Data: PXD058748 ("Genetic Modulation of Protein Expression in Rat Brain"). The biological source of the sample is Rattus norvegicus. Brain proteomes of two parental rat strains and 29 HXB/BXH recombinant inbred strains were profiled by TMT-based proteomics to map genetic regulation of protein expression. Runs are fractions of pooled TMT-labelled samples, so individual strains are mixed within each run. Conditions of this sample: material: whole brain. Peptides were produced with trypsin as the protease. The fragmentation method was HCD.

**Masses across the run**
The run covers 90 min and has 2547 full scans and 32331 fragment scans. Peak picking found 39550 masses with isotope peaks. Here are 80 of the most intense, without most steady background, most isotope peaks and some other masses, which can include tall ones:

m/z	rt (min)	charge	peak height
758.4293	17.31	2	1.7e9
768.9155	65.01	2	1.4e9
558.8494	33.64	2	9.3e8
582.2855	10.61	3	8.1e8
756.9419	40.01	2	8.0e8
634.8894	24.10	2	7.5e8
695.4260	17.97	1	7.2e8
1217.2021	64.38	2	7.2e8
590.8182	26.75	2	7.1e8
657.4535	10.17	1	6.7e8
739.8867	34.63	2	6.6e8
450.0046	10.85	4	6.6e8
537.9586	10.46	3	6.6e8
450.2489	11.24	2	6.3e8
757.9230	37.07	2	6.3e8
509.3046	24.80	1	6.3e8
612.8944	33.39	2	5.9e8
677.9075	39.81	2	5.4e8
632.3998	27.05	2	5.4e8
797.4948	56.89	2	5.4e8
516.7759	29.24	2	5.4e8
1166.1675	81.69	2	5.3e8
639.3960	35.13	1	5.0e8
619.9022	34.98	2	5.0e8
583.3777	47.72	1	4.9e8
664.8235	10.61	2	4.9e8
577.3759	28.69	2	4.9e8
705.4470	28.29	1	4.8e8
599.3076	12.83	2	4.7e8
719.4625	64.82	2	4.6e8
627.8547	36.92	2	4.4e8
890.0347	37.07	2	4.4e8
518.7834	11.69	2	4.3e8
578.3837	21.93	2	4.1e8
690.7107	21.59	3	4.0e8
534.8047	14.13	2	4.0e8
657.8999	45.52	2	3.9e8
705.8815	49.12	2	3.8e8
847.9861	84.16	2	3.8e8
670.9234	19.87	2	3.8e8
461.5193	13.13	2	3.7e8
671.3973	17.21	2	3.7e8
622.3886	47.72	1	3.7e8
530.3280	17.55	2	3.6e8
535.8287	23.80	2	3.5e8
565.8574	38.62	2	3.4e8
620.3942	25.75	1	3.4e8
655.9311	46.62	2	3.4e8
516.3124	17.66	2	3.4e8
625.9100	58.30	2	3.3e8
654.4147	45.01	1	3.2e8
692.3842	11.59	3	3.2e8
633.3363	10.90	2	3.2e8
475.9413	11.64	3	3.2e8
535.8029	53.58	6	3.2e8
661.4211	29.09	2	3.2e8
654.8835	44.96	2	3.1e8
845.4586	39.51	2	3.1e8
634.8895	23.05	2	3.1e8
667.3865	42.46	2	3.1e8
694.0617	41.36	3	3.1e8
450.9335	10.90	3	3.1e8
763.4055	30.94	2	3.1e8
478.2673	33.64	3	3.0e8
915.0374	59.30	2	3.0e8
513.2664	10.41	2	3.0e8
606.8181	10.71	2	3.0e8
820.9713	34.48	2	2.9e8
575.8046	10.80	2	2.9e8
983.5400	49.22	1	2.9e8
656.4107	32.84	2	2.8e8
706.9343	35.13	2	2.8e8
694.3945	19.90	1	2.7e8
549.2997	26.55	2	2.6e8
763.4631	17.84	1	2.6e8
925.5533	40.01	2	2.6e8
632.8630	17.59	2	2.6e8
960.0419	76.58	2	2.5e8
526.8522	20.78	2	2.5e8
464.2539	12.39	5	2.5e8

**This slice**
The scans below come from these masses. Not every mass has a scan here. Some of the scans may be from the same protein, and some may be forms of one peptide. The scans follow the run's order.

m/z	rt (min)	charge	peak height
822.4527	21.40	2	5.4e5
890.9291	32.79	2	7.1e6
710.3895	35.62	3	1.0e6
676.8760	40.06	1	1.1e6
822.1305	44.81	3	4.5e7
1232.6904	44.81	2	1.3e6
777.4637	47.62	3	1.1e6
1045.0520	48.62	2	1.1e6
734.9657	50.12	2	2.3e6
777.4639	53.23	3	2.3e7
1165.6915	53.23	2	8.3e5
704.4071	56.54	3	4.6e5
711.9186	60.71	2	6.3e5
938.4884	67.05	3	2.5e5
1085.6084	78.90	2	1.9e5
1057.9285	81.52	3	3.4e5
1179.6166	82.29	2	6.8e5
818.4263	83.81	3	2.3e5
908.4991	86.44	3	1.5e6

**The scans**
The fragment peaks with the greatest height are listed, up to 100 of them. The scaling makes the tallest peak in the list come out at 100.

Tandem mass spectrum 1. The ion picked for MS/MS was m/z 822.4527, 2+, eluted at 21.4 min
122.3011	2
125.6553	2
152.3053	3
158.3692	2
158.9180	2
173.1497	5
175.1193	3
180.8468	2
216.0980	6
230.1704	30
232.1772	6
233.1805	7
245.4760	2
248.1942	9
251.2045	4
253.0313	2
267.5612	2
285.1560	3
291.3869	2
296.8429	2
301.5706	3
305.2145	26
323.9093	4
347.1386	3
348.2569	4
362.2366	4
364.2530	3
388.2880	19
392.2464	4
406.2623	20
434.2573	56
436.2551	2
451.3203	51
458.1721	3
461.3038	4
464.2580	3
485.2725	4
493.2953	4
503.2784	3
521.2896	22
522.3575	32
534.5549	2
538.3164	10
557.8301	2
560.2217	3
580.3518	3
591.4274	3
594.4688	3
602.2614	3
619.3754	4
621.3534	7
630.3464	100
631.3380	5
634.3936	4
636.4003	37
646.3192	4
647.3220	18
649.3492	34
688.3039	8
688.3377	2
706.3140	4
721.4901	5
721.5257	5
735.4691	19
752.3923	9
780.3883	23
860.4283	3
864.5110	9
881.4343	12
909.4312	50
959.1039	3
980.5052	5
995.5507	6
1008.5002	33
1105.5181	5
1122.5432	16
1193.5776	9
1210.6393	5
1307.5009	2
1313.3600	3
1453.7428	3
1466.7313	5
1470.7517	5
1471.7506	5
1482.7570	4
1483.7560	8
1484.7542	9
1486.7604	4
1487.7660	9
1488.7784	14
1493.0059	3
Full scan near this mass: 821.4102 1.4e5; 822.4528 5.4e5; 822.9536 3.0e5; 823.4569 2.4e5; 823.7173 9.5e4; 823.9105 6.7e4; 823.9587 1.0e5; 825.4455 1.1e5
Candidate: (+304.21)-ESQMEVNAK(+304.21) - almost certain
Protein: Leucine zipper putative tumor suppressor 1 (Lzts1, Q8CFC9)
Ion assignments: 434.2573 = b1+ | 451.3203 = y1+ | 909.4312 = b5+ | 636.4003 = y3+ | 649.3492 = b3+ | 1008.5002 = b6+ | 522.3575 = y2+ | 305.2145 = whole tag | 780.3883 = b4+ | 521.2896 = b2+ | 406.2623 = a1+ | 735.4691 = y4+ | 1122.5432 = b7+ | 881.4343 = a5+ | 752.3923 = a4+ | 864.5110 = y5+ | 1193.5776 = b8+ | 621.3534 = a3+ | 995.5507 = y6+ | 216.0980 = int. SQ | 1210.6393 = y8+ | 631.3380 = b3-H2O+ | 1105.5181 = b7-NH3+ | 980.5052 = a6+ | 493.2953 = a2+ | 619.3754 = y3-NH3+ | 347.1386 = int. SQM | 503.2784 = b2-H2O+ | 285.1560 = int. VNA

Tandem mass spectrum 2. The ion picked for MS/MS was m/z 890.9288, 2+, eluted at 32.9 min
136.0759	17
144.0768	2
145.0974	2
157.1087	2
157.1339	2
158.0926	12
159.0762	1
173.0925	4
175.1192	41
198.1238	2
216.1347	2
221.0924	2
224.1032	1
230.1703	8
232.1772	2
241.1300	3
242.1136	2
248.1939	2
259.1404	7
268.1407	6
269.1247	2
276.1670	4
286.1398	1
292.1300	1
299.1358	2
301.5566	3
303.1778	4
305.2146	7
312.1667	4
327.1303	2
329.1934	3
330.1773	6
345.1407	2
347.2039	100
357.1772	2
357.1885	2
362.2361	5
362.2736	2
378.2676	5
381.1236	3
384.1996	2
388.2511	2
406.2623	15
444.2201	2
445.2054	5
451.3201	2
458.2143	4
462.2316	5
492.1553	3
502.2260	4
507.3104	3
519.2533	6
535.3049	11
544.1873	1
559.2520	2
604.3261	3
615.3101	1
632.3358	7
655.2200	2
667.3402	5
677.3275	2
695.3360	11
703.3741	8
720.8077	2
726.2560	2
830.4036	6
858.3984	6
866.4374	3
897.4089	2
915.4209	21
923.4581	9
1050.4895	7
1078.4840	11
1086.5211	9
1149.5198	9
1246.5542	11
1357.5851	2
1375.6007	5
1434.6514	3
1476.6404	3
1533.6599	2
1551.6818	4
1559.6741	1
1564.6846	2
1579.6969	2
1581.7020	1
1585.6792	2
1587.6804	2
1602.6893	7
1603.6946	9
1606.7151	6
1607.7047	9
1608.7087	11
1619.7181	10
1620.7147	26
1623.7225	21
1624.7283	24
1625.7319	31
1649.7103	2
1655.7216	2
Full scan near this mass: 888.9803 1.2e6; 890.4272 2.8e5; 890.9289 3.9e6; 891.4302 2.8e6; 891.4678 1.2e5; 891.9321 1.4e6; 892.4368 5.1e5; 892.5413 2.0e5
Candidate: (+304.21)-TEC(+57.02)YGYALGDATR - almost certain
Protein: Serine/threonine-protein phosphatase 5 (Ppp5c, P53042)
Ion assignments: 347.2039 = y3+ | 175.1192 = y1+ | 915.4209 = b5+ | 136.0759 = Y immonium | 406.2623 = b1+ | 158.0926 = y1-NH3+ | 695.3360 = b3+ | 1078.4840 = b6+ | 535.3049 = b2+ | 1246.5542 = y11+ | 1149.5198 = b7+ | 923.4581 = y9+ | 1086.5211 = y10+ | 703.3741 = y7+ | 305.2146 = whole tag | 1050.4895 = a6+ | 259.1404 = y2-NH3+ | 632.3358 = y6+ | 519.2533 = y5+ | 858.3984 = b4+ | 830.4036 = a4+ | 330.1773 = y3-NH3+ | 1375.6007 = y12+ | 667.3402 = a3+ | 378.2676 = a1+ | 462.2316 = y4+ | 445.2054 = y4-NH3+ | 173.0925 = int. AT | 502.2260 = y5-NH3+ | 276.1670 = y2+ | 329.1934 = y3-H2O+ | 866.4374 = y8+ | 1434.6514 = b10+ | 507.3104 = a2+ | 381.1236 = int. C(+57.02)YG | 444.2201 = y4-H2O+ | 1357.5851 = y12-H2O+ | 345.1407 = int. GDAT | 157.1087 = y1-H2O+ | 357.1772 = int. ALGD | 145.0974 = int. AT-CO | 221.0924 = int. YG | 897.4089 = b5-H2O+ | 677.3275 = b3-H2O+ | 292.1300 = int. GYA | 286.1398 = int. LGD | 615.3101 = y6-NH3+ | 544.1873 = int. C(+57.02)YGY

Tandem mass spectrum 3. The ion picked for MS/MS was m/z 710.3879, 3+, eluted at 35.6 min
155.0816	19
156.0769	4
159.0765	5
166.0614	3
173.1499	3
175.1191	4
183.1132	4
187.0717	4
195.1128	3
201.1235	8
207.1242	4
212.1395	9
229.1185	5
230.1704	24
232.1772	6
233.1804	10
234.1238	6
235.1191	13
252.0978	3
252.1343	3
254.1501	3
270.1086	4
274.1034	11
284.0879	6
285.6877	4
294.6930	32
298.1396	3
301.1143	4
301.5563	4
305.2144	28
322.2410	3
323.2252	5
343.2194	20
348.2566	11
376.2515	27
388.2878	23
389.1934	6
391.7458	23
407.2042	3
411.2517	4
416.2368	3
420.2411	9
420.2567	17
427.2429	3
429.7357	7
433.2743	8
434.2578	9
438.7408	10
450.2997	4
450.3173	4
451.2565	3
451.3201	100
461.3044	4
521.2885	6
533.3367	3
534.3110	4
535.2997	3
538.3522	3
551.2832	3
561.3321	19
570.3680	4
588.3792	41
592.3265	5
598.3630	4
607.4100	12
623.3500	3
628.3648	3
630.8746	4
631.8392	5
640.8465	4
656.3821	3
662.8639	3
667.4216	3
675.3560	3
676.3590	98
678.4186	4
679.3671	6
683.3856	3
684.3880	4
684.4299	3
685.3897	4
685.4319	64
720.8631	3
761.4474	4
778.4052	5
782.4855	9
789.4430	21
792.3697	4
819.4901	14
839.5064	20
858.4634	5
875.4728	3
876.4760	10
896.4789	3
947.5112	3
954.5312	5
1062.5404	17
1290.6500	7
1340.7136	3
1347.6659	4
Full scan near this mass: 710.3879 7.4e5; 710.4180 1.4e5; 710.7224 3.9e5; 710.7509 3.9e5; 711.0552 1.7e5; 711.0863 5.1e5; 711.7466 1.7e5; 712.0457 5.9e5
Candidate: (+304.21)-AGQDISADLDGPPHK(+304.21) - almost certain
Protein: Fatty acid 2-hydroxylase (Fa2h, Q2LAM0)
Ion assignments: 451.3201 = y1+ | 676.3590 = b4+ | 685.4319 = y3+ | 588.3792 = y2+ | 294.6930 = y2++ | 305.2144 = whole tag | 376.2515 = b1+ | 391.7458 = y4++ | 789.4430 = b5+ | 839.5064 = y5+ | 343.2194 = y3++ | 561.3321 = b3+ | 155.0816 = int. GP | 1062.5404 = b8+ | 420.2567 = y5++ | 235.1191 = int. PH | 348.2566 = a1+ | 274.1034 = int. SAD | 876.4760 = b6+ | 782.4855 = y4+ | 433.2743 = b2+ | 201.1235 = int. IS | 1290.6500 = b10+ | 389.1934 = int. GPPH | 858.4634 = b6-H2O+ | 159.0765 = int. SA | 229.1185 = int. DI | 954.5312 = y6+ | 301.1143 = int. GQD | 761.4474 = a5+ | 207.1242 = int. PH-CO | 1347.6659 = b11+ | 183.1132 = int. IS-H2O | 187.0717 = int. AD | 570.3680 = y2-H2O+ | 534.3110 = y7++ | 270.1086 = int. DGP | 533.3367 = a3+ | 252.1343 = int. GPP | 195.1128 = int. PP | 667.4216 = y3-H2O+ | 947.5112 = b7+ | 1340.7136 = y10+

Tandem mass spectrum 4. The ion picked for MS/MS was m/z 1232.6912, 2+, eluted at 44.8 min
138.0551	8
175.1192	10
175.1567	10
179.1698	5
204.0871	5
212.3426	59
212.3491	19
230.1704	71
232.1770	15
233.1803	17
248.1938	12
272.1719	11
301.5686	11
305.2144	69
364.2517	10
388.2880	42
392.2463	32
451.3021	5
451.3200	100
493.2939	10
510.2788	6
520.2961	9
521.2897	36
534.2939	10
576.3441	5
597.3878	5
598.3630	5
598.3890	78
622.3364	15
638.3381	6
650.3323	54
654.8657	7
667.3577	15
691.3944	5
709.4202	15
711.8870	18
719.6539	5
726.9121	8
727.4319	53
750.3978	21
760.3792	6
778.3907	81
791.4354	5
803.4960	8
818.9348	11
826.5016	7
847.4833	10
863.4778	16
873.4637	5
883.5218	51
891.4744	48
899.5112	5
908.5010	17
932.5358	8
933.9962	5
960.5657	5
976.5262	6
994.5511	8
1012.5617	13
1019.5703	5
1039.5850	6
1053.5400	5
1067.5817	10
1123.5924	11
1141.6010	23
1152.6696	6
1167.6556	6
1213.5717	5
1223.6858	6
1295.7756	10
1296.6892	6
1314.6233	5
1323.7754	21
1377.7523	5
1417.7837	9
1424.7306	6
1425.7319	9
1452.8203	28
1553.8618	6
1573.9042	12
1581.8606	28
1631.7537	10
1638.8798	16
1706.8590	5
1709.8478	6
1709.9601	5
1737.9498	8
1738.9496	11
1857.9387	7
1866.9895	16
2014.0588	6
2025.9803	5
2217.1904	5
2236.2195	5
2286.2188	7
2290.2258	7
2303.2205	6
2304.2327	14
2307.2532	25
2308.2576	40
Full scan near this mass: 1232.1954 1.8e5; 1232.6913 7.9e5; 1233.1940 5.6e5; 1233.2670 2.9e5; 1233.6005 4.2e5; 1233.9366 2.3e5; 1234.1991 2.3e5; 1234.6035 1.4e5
Candidate: (+304.21)-SEEQLK(+304.21)EEGVEFK(+304.21) - almost certain
Protein: Dihydrolipoyl dehydrogenase, mitochondrial (Dld, Q6P6R2)
Ion assignments: 451.3200 = y1+ | 778.3907 = b4+ | 598.3890 = y2+ | 305.2144 = whole tag | 650.3323 = b3+ | 727.4319 = y3+ | 883.5218 = y5+ | 891.4744 = b5+ | 521.2897 = b2+ | 392.2463 = b1+ | 1581.8606 = b8+ | 1452.8203 = b7+ | 1141.6010 = y7+ | 1323.7754 = b6+ | 750.3978 = a4+ | 1638.8798 = b9+ | 863.4778 = a5+ | 1866.9895 = b11+ | 622.3364 = a3+ | 709.4202 = y3-H2O+ | 1012.5617 = y6+ | 1573.9042 = y8+ | 1738.9496 = b10+ isotope | 1123.5924 = y7-H2O+ | 364.2517 = a1+ | 1295.7756 = a6+ | 493.2939 = a2+ | 994.5511 = y6-H2O+ | 803.4960 = int. EQLK(+304.21) | 1737.9498 = b10+ | 726.9121 = b7++ | 826.5016 = y4+ | 760.3792 = b4-H2O+ | 1223.6858 = p-H2O++ | 1553.8618 = a8+ | 2014.0588 = b12+ | 933.9962 = b11++ | 1709.9601 = a10+ | 691.3944 = int. K(+304.21)EE | 791.4354 = b8++ | 899.5112 = y10-NH3++ | 873.4637 = b5-H2O+

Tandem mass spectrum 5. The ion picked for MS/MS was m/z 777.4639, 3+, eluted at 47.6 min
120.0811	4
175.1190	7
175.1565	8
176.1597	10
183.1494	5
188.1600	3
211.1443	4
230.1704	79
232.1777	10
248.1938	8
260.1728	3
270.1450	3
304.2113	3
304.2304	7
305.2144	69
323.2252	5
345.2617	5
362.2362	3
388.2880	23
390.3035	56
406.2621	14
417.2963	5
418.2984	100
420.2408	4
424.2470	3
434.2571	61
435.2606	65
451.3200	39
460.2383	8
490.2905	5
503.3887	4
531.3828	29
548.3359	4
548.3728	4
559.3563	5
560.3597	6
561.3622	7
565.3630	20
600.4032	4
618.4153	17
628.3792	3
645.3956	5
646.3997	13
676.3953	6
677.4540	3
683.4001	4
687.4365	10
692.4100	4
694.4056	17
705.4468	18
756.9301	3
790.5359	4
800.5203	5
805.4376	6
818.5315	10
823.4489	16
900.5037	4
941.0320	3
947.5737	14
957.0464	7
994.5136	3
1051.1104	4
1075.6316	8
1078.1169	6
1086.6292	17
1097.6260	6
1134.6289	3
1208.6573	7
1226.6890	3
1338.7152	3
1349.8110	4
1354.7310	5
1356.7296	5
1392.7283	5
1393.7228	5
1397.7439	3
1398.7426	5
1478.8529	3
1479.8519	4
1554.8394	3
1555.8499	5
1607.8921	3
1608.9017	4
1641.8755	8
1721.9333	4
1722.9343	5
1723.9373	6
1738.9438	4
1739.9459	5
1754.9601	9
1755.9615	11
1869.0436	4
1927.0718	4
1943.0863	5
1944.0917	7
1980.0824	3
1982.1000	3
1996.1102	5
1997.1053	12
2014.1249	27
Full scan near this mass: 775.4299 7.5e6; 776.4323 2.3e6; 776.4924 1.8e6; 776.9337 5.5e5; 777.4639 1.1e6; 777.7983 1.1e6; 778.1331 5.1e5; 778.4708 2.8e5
Candidate: (+304.21)-IISSIEQK(+304.21)EENK(+304.21) - almost certain
Protein: 14-3-3 protein epsilon (Ywhae, P62260)
Ion assignments: 418.2984 = b1+ | 305.2144 = whole tag | 390.3035 = a1+ | 451.3200 = y1+ | 531.3828 = b2+ | 565.3630 = y2+ | 705.4468 = b4+ | 618.4153 = b3+ | 694.4056 = y3+ | 823.4489 = y4+ | 947.5737 = b6+ | 818.5315 = b5+ | 687.4365 = b4-H2O+ | 1075.6316 = b7+ | 957.0464 = y11++ | 676.3953 = y3-H2O+ | 805.4376 = y4-H2O+ | 800.5203 = b5-H2O+ | 900.5037 = y10++ | 600.4032 = b3-H2O+ | 790.5359 = a5+ | 1608.9017 = y8-NH3+ | 503.3887 = a2+ | 692.4100 = y6++ | 548.3359 = y2-NH3+ | 683.4001 = y6-H2O++ | 756.9301 = y7++ | 677.4540 = a4+ | 628.3792 = y5++

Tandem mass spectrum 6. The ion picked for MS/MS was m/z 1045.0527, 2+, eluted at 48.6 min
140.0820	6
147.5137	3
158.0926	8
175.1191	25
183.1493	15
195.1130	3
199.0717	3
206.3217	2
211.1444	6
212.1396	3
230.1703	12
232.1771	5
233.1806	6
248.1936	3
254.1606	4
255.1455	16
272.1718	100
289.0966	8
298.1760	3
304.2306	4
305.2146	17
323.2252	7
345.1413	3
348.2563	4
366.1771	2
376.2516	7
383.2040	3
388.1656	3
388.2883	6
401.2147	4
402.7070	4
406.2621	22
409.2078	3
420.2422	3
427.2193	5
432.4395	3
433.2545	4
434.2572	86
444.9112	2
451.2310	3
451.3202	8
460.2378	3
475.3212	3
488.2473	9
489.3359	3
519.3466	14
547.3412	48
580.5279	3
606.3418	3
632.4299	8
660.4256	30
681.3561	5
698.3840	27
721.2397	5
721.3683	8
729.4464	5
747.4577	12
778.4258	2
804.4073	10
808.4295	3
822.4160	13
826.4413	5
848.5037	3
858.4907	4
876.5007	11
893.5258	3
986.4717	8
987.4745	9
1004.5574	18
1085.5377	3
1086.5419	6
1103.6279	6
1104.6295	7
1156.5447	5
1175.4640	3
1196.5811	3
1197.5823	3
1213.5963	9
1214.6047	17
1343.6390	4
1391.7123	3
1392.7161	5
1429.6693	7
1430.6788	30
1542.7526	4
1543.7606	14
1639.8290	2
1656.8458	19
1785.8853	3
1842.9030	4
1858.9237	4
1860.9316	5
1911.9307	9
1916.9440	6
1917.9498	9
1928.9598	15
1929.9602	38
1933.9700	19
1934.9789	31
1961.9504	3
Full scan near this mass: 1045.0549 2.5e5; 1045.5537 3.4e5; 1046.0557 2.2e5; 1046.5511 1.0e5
Candidate: (+304.21)-ELLSEQVC(+57.02)QPISEPR - almost certain
Protein: Oxysterol-binding protein (Osbp2, D3ZHG4)
Ion assignments: 272.1718 = y2+ | 434.2572 = b1+ | 547.3412 = b2+ | 660.4256 = b3+ | 698.3840 = y6+ | 175.1191 = y1+ | 406.2621 = a1+ | 1004.5574 = b6+ | 305.2146 = whole tag | 255.1455 = y2-NH3+ | 183.1493 = int. PI-CO | 519.3466 = a2+ | 747.4577 = b4+ | 876.5007 = b5+ | 488.2473 = y4+ | 987.4745 = y8+ isotope | 1213.5963 = y10+ | 986.4717 = y8+ | 289.0966 = int. C(+57.02)Q | 158.0926 = y1-NH3+ | 632.4299 = a3+ | 1429.6693 = y12+ | 1104.6295 = b7+ isotope | 1103.6279 = b7+ | 211.1444 = int. PI | 1392.7161 = b9+ isotope | 427.2193 = int. PISE | 826.4413 = y7+ | 729.4464 = b4-H2O+ | 681.3561 = y6-NH3+ | 1542.7526 = y13+ | 254.1606 = y2-H2O+ | 401.2147 = y3+ | 858.4907 = b5-H2O+ | 345.1413 = int. SEQ | 1197.5823 = y10-NH3+ isotope | 383.2040 = y3-H2O+ | 1391.7123 = b9+ | 298.1760 = int. PIS | 388.1656 = int. QVC(+57.02) | 808.4295 = y7-H2O+ | 1196.5811 = y10-NH3+ | 848.5037 = a5+ | 1085.5377 = y9+

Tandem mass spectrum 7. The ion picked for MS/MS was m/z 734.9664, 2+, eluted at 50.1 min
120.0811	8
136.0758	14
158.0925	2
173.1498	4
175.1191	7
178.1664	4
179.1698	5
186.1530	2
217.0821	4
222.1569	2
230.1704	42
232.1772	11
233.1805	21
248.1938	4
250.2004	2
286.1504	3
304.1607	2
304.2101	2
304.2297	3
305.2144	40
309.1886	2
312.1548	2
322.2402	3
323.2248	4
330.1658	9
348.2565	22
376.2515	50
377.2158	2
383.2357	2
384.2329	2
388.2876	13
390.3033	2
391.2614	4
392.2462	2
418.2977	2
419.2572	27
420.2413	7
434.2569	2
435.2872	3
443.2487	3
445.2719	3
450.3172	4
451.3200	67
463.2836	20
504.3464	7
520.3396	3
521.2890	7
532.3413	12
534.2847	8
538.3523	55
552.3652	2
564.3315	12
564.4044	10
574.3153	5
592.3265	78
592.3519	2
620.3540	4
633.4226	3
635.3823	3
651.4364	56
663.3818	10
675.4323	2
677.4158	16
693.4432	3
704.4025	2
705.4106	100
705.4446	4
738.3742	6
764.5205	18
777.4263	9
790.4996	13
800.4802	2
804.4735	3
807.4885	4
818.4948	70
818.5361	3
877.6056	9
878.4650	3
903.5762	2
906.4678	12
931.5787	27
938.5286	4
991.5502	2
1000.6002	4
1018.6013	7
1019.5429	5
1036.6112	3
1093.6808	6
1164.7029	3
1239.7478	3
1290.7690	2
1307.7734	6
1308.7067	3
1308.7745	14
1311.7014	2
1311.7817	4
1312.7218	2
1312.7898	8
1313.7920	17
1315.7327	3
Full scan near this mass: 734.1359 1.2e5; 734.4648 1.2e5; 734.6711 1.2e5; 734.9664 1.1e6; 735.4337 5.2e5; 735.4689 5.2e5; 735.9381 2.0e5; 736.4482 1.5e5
Candidate: (+304.21)-ASEILSLK(+304.21) - almost certain
Protein: Leucine zipper putative tumor suppressor 1 (Lzts1, Q8CFC9)
Ion assignments: 705.4106 = b4+ | 592.3265 = b3+ | 818.4948 = b5+ | 451.3200 = y1+ | 651.4364 = y3+ | 376.2515 = b1+ | 305.2144 = whole tag | 348.2565 = a1+ | 463.2836 = b2+ | 764.5205 = y4+ | 677.4158 = a4+ | 790.4996 = a5+ | 564.3315 = a3+ | 564.4044 = y2+ | 330.1658 = int. SEI | 877.6056 = y5+ | 1018.6013 = b7+ | 1093.6808 = y7+ | 574.3153 = b3-H2O+ | 1000.6002 = b7-H2O+ | 217.0821 = int. SE | 435.2872 = a2+ | 443.2487 = int. SEIL | 445.2719 = b2-H2O+ | 633.4226 = y3-H2O+ | 312.1548 = int. SEI-H2O | 800.4802 = b5-H2O+

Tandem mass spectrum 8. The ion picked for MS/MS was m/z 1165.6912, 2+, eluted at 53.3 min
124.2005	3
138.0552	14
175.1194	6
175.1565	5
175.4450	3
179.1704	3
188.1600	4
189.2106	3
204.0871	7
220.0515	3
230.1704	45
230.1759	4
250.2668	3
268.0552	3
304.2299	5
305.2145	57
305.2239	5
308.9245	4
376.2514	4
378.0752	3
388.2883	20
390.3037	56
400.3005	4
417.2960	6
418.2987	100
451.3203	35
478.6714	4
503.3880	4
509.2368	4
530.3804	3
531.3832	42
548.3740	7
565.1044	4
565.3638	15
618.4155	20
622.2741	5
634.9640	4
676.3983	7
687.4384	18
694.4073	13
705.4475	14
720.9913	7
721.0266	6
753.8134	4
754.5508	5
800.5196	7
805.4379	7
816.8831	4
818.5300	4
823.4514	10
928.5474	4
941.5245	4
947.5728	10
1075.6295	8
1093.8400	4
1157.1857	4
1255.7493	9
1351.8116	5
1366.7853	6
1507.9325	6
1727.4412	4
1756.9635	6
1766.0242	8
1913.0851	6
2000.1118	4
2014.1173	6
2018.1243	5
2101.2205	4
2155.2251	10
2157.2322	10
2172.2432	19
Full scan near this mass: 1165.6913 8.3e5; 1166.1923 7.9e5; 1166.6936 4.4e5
Same neutral mass as scan 5, at another charge, but 6 min later. The peaks in common include that scan's b4+, b5+, b6+, b7+, y1+, y2+, y3+ and y4+.
Candidate: (+304.21)-IISSIEQK(+304.21)EENK(+304.21) - almost certain
Protein: 14-3-3 protein epsilon (Ywhae, P62260)
Ion assignments: 418.2987 = b1+ | 305.2145 = whole tag | 390.3037 = a1+ | 531.3832 = b2+ | 451.3203 = y1+ | 618.4155 = b3+ | 687.4384 = b4-H2O+ | 565.3638 = y2+ | 705.4475 = b4+ | 694.4073 = y3+ | 947.5728 = b6+ | 823.4514 = y4+ | 1255.7493 = y5+ | 1766.0242 = b10+ | 1075.6295 = b7+ | 800.5196 = b5-H2O+ | 805.4379 = y4-H2O+ | 676.3983 = y3-H2O+ | 1507.9325 = b8+ | 1366.7853 = y6-NH3+ | 1913.0851 = y11+ | 503.3880 = a2+ | 1157.1857 = p-NH3++ | 818.5300 = b5+

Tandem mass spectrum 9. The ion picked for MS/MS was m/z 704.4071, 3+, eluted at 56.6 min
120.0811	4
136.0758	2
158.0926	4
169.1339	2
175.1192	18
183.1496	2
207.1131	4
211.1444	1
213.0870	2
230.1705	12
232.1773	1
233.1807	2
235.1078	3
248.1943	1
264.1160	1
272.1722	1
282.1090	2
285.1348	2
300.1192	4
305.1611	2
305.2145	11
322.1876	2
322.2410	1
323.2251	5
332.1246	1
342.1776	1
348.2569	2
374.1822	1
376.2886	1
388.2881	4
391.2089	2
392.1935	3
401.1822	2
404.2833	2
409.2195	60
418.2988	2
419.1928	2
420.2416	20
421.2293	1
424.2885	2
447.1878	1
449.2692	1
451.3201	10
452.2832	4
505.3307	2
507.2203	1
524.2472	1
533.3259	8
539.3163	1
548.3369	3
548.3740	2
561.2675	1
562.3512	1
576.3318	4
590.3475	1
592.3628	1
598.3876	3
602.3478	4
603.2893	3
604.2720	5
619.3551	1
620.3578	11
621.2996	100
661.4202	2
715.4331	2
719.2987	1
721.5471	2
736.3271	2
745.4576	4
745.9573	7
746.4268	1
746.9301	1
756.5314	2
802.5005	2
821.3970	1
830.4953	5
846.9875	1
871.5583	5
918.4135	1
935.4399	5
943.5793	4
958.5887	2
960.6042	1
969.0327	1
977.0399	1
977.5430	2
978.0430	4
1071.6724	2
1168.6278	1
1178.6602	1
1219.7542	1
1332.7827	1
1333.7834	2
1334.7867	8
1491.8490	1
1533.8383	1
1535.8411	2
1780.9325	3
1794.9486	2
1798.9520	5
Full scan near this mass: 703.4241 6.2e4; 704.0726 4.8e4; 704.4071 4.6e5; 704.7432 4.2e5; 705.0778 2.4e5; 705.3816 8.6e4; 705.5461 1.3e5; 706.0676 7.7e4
Candidate: (+304.21)-DISPLLK(+304.21)DPDSFR - almost certain
Protein: Adenine phosphoribosyltransferase (Aprt, P36972)
Ion assignments: 621.2996 = y5+ | 409.2195 = y3+ | 420.2416 = b1+ | 175.1192 = y1+ | 620.3578 = b3+ | 305.2145 = whole tag | 533.3259 = b2+ | 745.9573 = b8++ | 830.4953 = b5+ | 604.2720 = y5-NH3+ | 871.5583 = int. PLLK(+304.21)D | 602.3478 = b3-H2O+ | 120.0811 = F immonium | 158.0926 = y1-NH3+ | 207.1131 = int. SF-CO | 943.5793 = b6+ | 300.1192 = int. PDS | 548.3369 = int. K(+304.21)D | 392.1935 = y3-NH3+ | 235.1078 = int. SF | 603.2893 = y5-H2O+ | 213.0870 = int. DP | 305.1611 = y2-NH3+ | 322.1876 = y2+ | 505.3307 = a2+ | 661.4202 = int. LK(+304.21)D | 756.5314 = int. PLLK(+304.21) | 183.1496 = int. PL-CO | 391.2089 = y3-H2O+ | 802.5005 = a5+ | 282.1090 = int. PDS-H2O | 736.3271 = y6+ | 1491.8490 = y10+ | 592.3628 = a3+ | 746.9301 = y10++ isotope | 524.2472 = y4+ | 719.2987 = y6-NH3+ | 211.1444 = int. PL | 746.4268 = y10++ | 447.1878 = int. PDSF | 1168.6278 = y7+ | 507.2203 = y4-NH3+

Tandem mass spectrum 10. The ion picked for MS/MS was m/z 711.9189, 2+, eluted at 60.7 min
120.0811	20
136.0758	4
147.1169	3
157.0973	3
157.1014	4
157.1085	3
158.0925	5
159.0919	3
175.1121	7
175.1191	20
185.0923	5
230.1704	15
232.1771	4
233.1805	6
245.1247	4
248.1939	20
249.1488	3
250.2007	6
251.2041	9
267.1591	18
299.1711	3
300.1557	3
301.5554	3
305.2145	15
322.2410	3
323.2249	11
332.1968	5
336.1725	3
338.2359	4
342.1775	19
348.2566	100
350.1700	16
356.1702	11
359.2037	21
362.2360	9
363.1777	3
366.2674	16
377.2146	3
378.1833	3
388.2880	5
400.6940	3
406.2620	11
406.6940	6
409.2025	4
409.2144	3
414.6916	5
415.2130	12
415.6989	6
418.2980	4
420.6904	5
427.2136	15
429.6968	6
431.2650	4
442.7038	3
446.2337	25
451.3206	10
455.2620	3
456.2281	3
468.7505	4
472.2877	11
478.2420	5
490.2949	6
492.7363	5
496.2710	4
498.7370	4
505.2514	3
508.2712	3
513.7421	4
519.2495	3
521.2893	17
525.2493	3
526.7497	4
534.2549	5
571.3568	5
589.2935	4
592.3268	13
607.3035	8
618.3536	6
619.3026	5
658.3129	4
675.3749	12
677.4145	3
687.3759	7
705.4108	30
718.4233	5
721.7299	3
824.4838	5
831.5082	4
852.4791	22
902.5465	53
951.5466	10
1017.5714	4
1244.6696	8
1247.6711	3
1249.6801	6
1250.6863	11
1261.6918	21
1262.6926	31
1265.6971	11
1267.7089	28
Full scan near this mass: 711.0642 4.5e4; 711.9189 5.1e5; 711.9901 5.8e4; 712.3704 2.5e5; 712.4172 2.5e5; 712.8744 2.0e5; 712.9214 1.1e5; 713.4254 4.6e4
Candidate: (+304.21)-TDALFVLPSR - almost certain
Protein: RB binding protein 6, ubiquitin ligase (Rbbp6, A0ABK0LEQ4)
Ion assignments: 902.5465 = y8+ | 705.4108 = b4+ | 852.4791 = b5+ | 359.2037 = y3+ | 120.0811 = F immonium | 175.1191 = y1+ | 342.1775 = y3-NH3+ | 521.2893 = b2+ | 305.2145 = whole tag | 592.3268 = b3+ | 406.2620 = b1+ | 472.2877 = y4+ | 951.5466 = b6+ | 158.0925 = y1-NH3+ | 332.1968 = int. ALF | 571.3568 = y5+ | 718.4233 = y6+ | 824.4838 = a5+ | 831.5082 = y7+ | 245.1247 = y2-NH3+ | 1017.5714 = y9+ | 431.2650 = int. ALFV | 677.4145 = a4+ | 300.1557 = int. DAL | 455.2620 = y4-NH3+ | 157.1085 = y1-H2O+

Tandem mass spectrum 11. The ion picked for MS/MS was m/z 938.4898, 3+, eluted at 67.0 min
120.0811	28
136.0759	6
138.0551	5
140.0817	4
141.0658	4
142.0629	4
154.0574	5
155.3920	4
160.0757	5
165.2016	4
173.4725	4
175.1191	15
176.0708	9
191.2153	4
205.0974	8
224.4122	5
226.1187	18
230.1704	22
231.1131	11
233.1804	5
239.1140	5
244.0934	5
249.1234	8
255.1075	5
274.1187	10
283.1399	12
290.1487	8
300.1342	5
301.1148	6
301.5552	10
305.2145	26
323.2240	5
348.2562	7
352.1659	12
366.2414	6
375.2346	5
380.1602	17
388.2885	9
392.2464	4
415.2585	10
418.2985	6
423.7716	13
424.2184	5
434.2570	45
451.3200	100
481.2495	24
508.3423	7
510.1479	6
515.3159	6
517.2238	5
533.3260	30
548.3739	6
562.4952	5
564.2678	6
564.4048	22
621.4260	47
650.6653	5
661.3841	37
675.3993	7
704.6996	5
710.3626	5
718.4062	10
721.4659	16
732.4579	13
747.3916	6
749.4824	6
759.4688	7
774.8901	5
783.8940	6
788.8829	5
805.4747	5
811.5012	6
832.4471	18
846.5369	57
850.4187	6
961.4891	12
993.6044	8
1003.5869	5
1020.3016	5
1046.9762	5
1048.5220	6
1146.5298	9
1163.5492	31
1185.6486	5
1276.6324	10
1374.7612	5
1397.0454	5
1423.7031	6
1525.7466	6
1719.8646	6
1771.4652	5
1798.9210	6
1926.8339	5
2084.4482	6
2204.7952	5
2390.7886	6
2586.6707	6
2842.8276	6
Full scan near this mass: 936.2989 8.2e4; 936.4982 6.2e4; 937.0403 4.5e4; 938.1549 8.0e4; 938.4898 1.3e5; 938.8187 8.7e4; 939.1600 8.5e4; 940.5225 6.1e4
Candidate: (+304.21)-EVQGNESDLFM(+15.99)SYFPQGLK(+304.21) - highly likely
Protein: Macrophage-capping protein (Capg, Q6AYC4)
Ion assignments: 451.3200 = y1+ | 846.5369 = y5+ | 621.4260 = y3+ | 434.2570 = b1+ | 661.3841 = b3+ | 1163.5492 = b8+ | 533.3260 = b2+ | 120.0811 = F immonium | 305.2145 = whole tag | 564.4048 = y2+ | 226.1187 = int. PQ | 832.4471 = b5+ | 732.4579 = y4-NH3+ | 423.7716 = y5++ | 961.4891 = b6+ | 283.1399 = int. PQG | 718.4062 = b4+ | 1276.6324 = b9+ | 415.2585 = y5-NH3++ | 1146.5298 = b8-NH3+ | 993.6044 = y6+ | 1048.5220 = b7+ | 1423.7031 = b10+ | 136.0759 = Y immonium | 515.3159 = b2-H2O+ | 301.1148 = int. GNE | 749.4824 = y4+ | 244.0934 = int. NE

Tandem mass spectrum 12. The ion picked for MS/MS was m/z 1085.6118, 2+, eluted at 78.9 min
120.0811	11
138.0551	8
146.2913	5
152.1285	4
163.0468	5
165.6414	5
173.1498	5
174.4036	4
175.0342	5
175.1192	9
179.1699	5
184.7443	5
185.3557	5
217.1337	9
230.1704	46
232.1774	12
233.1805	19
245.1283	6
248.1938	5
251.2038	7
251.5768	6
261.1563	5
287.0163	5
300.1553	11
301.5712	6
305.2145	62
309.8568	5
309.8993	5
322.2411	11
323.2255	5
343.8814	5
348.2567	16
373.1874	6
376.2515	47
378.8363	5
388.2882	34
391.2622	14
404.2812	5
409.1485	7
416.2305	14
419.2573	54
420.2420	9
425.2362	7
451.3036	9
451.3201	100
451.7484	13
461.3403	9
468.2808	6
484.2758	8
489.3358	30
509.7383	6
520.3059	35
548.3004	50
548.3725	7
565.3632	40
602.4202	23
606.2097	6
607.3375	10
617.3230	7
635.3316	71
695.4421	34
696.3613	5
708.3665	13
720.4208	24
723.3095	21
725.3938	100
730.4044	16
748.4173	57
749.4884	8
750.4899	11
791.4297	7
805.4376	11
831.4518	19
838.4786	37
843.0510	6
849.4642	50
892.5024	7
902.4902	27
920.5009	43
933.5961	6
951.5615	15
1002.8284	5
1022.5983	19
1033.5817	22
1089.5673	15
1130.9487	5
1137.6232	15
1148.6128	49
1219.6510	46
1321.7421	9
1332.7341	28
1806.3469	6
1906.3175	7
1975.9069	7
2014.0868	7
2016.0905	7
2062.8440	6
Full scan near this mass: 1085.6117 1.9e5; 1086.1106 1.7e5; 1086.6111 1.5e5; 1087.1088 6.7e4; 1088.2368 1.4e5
Candidate: (+304.21)-NESLTALDALIC(+57.02)NK(+304.21) - almost certain
Protein: Plexin C1 (Plxnc1, A0A8I5ZKT8)
Ion assignments: 725.3938 = y3+ | 451.3201 = y1+ | 635.3316 = b3+ | 305.2145 = whole tag | 748.4173 = b4+ | 419.2573 = b1+ | 548.3004 = b2+ | 849.4642 = b5+ | 1148.6128 = b8+ | 1219.6510 = b9+ | 920.5009 = b6+ | 565.3632 = y2+ | 838.4786 = y4+ | 520.3059 = a2+ | 1332.7341 = b10+ | 902.4902 = b6-H2O+ | 720.4208 = a4+ | 1033.5817 = b7+ | 1022.5983 = y6+ | 831.4518 = b5-H2O+ | 730.4044 = b4-H2O+ | 951.5615 = y5+ | 1137.6232 = y7+ | 391.2622 = a1+ | 708.3665 = y3-NH3+ | 300.1553 = int. ALD | 607.3375 = a3+ | 1321.7421 = y9+ | 617.3230 = b3-H2O+ | 892.5024 = a6+

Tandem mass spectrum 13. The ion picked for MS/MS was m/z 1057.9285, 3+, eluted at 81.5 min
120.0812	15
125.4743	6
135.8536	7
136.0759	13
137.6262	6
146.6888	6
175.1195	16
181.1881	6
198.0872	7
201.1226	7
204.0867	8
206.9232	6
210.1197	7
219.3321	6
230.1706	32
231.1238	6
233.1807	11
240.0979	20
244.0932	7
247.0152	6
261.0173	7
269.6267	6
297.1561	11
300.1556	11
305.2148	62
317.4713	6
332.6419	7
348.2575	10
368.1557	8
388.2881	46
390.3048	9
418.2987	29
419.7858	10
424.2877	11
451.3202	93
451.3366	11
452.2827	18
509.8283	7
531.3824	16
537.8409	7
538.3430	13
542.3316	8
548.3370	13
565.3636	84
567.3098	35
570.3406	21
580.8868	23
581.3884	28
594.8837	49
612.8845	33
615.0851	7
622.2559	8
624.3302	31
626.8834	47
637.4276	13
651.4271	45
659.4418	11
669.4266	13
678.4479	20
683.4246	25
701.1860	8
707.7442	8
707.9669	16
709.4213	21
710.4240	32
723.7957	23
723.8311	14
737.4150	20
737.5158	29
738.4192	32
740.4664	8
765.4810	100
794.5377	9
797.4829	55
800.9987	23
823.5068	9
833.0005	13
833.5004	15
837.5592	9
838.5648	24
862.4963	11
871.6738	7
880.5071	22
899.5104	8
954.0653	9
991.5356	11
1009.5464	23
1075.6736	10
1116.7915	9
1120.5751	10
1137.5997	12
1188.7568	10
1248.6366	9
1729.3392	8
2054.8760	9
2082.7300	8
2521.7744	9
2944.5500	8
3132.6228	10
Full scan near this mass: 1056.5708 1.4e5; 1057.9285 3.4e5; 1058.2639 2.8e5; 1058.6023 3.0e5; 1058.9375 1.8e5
Candidate: (+304.21)-K(+304.21)TPM(+15.99)GIILDALEQQEDSINK(+304.21) - almost certain
Protein: PRA1 family protein 3 (Arl6ip5, Q9ES40)
Ion assignments: 765.4810 = y4+ | 451.3202 = y1+ | 565.3636 = y2+ | 305.2148 = whole tag | 797.4829 = b9++ | 626.8834 = b6++ | 624.3302 = y8-H2O++ | 737.5158 = b1+ | 683.4246 = b7++ | 838.5648 = b2+ | 1009.5464 = y6+ | 880.5071 = y5+ | 570.3406 = b5++ | 678.4479 = y3+ | 833.5004 = b10++ isotope | 548.3370 = y2-NH3+ | 833.0005 = b10++ | 1137.5997 = y7+ | 862.4963 = y5-H2O+ | 991.5356 = y6-H2O+ | 300.1556 = int. LDA | 419.7858 = b2++ | 1075.6736 = b5-CH4SO+ | 1120.5751 = y7-NH3+ | 1188.7568 = b6-CH4SO+ | 1248.6366 = y8-NH3+ | 954.0653 = b12++

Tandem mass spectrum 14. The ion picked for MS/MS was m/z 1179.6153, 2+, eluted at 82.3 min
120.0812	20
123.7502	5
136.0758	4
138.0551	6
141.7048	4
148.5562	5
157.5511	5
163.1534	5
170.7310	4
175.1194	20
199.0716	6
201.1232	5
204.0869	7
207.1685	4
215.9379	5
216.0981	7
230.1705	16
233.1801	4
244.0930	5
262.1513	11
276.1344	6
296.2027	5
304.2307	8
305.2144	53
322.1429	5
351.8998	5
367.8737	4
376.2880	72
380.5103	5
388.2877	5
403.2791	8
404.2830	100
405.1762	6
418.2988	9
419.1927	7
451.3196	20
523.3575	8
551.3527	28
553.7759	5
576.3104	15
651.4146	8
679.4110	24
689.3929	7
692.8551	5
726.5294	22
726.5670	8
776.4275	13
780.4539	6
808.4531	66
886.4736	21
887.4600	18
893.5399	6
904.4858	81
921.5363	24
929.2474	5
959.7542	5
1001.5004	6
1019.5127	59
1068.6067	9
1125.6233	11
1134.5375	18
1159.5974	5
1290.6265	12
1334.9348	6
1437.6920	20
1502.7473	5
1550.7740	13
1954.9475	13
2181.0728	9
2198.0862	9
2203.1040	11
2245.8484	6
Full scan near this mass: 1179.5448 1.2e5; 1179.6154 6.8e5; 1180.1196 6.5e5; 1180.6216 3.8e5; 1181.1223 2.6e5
Candidate: (+304.21)-VFQEIFGVDDQSLSQVSR - almost certain
Protein: Ac2-233 (Igtp, Q7TPJ1)
Ion assignments: 404.2830 = b1+ | 904.4858 = y8+ | 376.2880 = a1+ | 808.4531 = b4+ | 1019.5127 = y9+ | 305.2144 = whole tag | 551.3527 = b2+ | 679.4110 = b3+ | 921.5363 = b5+ | 886.4736 = y8-H2O+ | 120.0812 = F immonium | 1437.6920 = y13+ | 175.1194 = y1+ | 1134.5375 = y10+ | 887.4600 = y8-NH3+ | 576.3104 = y5+ | 1954.9475 = y17+ | 776.4275 = y7+ | 1550.7740 = y14+ | 1290.6265 = y12+ | 1125.6233 = b7+ | 262.1513 = y2+ | 1068.6067 = b6+ | 651.4146 = a3+ | 523.3575 = a2+ | 216.0981 = int. QS | 689.3929 = y6+ | 419.1927 = int. FGVD | 1001.5004 = y9-H2O+ | 893.5399 = a5+ | 780.4539 = a4+ | 405.1762 = int. FQE | 276.1344 = int. FQ | 244.0930 = int. DQ | 201.1232 = int. SL

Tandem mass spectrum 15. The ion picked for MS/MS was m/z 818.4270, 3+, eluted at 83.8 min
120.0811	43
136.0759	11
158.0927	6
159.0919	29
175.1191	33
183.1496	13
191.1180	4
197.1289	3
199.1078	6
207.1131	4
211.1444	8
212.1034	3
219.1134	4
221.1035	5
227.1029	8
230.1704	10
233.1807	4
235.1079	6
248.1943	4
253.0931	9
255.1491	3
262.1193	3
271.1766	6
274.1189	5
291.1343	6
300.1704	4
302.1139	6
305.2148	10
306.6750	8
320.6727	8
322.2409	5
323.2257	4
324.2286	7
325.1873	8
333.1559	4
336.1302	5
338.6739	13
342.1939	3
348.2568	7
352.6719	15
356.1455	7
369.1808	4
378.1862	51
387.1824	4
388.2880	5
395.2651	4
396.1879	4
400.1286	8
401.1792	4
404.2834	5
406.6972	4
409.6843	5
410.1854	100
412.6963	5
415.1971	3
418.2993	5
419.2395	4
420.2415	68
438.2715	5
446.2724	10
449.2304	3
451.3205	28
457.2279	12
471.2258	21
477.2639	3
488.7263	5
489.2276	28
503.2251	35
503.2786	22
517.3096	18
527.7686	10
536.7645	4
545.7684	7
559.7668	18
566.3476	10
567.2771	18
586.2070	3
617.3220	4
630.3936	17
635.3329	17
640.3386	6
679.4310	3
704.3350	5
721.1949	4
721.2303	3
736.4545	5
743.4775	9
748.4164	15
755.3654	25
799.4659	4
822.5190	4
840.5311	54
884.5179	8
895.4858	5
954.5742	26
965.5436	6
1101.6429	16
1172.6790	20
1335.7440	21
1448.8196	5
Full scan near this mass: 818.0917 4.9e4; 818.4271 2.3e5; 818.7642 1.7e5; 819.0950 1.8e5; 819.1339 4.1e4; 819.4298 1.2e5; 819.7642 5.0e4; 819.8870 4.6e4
Candidate: (+304.21)-DM(+15.99)HDWLYAFNPLLAGTIR - almost certain
Protein: Kinesin-like protein KIF1A (Kif1a, F1M4A4)
Ion assignments: 410.1854 = b4++ | 420.2415 = b1+ | 840.5311 = y8+ | 120.0811 = F immonium | 503.2251 = b5++ | 175.1191 = y1+ | 159.0919 = W immonium | 954.5742 = y9+ | 755.3654 = b4-CH4SO+ | 503.2786 = b2-CH4SO+ | 1335.7440 = y12+ | 1172.6790 = y11+ | 567.2771 = b2+ | 517.3096 = y5+ | 559.7668 = b6++ | 630.3936 = y6+ | 1101.6429 = y10+ | 352.6719 = b3++ | 183.1496 = int. PL-CO | 136.0759 = Y immonium | 305.2148 = whole tag | 446.2724 = y4+ | 253.0931 = int. HD | 743.4775 = y7+ | 325.1873 = int. NPL | 211.1444 = int. PL | 400.1286 = int. M(+15.99)HD | 324.2286 = int. PLL | 235.1079 = int. YA | 158.0927 = y1-NH3+ | 271.1766 = y2-NH3+ | 640.3386 = b3-CH4SO+ | 302.1139 = int. DW | 438.2715 = int. NPLL | 1448.8196 = y13+ | 704.3350 = b3+ | 274.1189 = int. DW-CO | 395.2651 = int. PLLA | 191.1180 = int. AF-CO | 822.5190 = y8-H2O+ | 207.1131 = int. YA-CO | 333.1559 = int. AFN | 300.1704 = int. WL | 401.1792 = b4-H2O++ | 219.1134 = int. AF | 586.2070 = int. M(+15.99)HDW | 262.1193 = int. FN | 212.1034 = int. NP | 415.1971 = int. DWL

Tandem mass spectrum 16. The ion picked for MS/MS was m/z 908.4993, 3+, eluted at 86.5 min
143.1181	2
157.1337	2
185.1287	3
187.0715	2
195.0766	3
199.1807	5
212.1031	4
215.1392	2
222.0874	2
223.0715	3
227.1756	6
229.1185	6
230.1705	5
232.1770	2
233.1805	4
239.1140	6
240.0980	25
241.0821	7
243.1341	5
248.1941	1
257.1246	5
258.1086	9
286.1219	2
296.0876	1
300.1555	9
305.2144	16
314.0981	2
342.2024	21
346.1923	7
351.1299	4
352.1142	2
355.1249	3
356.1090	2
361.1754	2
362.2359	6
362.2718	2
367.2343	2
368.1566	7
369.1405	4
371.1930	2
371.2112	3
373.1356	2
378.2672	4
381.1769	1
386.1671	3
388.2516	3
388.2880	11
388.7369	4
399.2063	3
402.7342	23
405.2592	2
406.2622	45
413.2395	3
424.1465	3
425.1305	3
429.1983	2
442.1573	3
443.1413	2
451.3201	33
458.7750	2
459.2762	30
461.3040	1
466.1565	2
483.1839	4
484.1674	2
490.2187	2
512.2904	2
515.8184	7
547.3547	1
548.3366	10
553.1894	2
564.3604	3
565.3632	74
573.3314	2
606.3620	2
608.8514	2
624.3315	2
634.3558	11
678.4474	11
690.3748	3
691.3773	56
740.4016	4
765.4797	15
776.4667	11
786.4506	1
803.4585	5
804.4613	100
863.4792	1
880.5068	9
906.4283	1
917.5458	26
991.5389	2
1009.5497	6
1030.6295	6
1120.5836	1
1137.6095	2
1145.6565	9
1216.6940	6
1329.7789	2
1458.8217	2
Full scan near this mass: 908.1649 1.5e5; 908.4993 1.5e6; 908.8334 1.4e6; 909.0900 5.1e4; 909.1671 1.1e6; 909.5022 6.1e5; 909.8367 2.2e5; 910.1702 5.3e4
Relative to scan 13, this peptide measures about 448.29 Da lighter. Recurring here: scan 13's y1+, y2+, y3+, y4+, y5+, y6+ and y7+.
Candidate: (+304.21)-TPMGIILDALEQQEDSINK(+304.21) - almost certain
Protein: PRA1 family protein 3 (Arl6ip5, Q9ES40)
Ion assignments: 804.4613 = b5+ | 565.3632 = y2+ | 691.3773 = b4+ | 406.2622 = b1+ | 451.3201 = y1+ | 917.5458 = b6+ | 240.0980 = int. EQ-H2O | 342.2024 = int. ILD | 305.2144 = whole tag | 765.4797 = y4+ | 634.3558 = b3+ | 678.4474 = y3+ | 776.4667 = a5+ | 548.3366 = y2-NH3+ | 880.5068 = y5+ | 300.1555 = int. LDA | 258.1086 = int. EQ | 1145.6565 = b8+ | 368.1566 = int. EQQ-H2O | 1009.5497 = y6+ | 1030.6295 = b7+ | 227.1756 = int. II | 229.1185 = int. LD | 1216.6940 = b9+ | 243.1341 = int. LE | 199.1807 = int. II-CO | 257.1246 = int. QQ | 378.2672 = a1+ | 399.2063 = int. PMGI | 185.1287 = int. AL | 413.2395 = int. ILDA | 386.1671 = int. EQQ | 355.1249 = int. QED-H2O | 187.0715 = int. DA | 157.1337 = int. AL-CO | 371.1930 = int. LEQ | 991.5389 = y6-H2O+ | 429.1983 = int. DALE | 1329.7789 = b10+ | 1458.8217 = b11+ | 373.1356 = int. QED | 606.3620 = a3+ | 215.1392 = int. LE-CO | 512.2904 = int. PMGII | 286.1219 = int. PMG | 624.3315 = y8-H2O++ | 1137.6095 = y7+ | 547.3547 = y2-H2O+ | 1120.5836 = y7-NH3+ | 786.4506 = b5-H2O+ | 863.4792 = y5-NH3+

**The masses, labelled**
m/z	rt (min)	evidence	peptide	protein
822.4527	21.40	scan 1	(+304.21)-ESQMEVNAK(+304.21)	Lzts1
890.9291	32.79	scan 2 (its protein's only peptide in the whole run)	(+304.21)-TEC(+57.02)YGYALGDATR	Ppp5c (rests on one peptide)
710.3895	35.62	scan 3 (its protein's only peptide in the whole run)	(+304.21)-AGQDISADLDGPPHK(+304.21)	Fa2h (rests on one peptide)
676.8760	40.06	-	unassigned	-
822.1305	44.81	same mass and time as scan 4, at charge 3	(+304.21)-SEEQLK(+304.21)EEGVEFK(+304.21)	Dld
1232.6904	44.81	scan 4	(+304.21)-SEEQLK(+304.21)EEGVEFK(+304.21)	Dld
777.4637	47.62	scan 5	(+304.21)-IISSIEQK(+304.21)EENK(+304.21)	Ywhae
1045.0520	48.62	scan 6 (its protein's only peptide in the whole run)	(+304.21)-ELLSEQVC(+57.02)QPISEPR	Osbp2 (rests on one peptide)
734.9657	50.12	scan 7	(+304.21)-ASEILSLK(+304.21)	Lzts1
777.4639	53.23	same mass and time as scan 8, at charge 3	(+304.21)-IISSIEQK(+304.21)EENK(+304.21)	Ywhae
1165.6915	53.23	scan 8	(+304.21)-IISSIEQK(+304.21)EENK(+304.21)	Ywhae
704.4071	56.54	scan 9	(+304.21)-DISPLLK(+304.21)DPDSFR	Aprt
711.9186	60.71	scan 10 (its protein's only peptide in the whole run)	(+304.21)-TDALFVLPSR	Rbbp6 (rests on one peptide)
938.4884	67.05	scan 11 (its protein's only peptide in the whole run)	(+304.21)-EVQGNESDLFM(+15.99)SYFPQGLK(+304.21)	Capg (rests on one peptide)
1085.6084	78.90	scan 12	(+304.21)-NESLTALDALIC(+57.02)NK(+304.21)	Plxnc1
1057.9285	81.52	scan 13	(+304.21)-K(+304.21)TPM(+15.99)GIILDALEQQEDSINK(+304.21)	Arl6ip5
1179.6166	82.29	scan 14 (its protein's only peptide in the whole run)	(+304.21)-VFQEIFGVDDQSLSQVSR	Igtp (rests on one peptide)
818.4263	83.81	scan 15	(+304.21)-DM(+15.99)HDWLYAFNPLLAGTIR	Kif1a
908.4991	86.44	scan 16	(+304.21)-TPMGIILDALEQQEDSINK(+304.21)	Arl6ip5

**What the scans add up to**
- Scans 1 and 7: 2 peptides of Leucine zipper putative tumor suppressor 1 (Lzts1, Q8CFC9). These scans cover residues 398-414 of its 601 residues.
- Scans 13 and 16: 2 peptides of PRA1 family protein 3 (Arl6ip5, Q9ES40). These scans cover residues 159-178 of its 188 residues.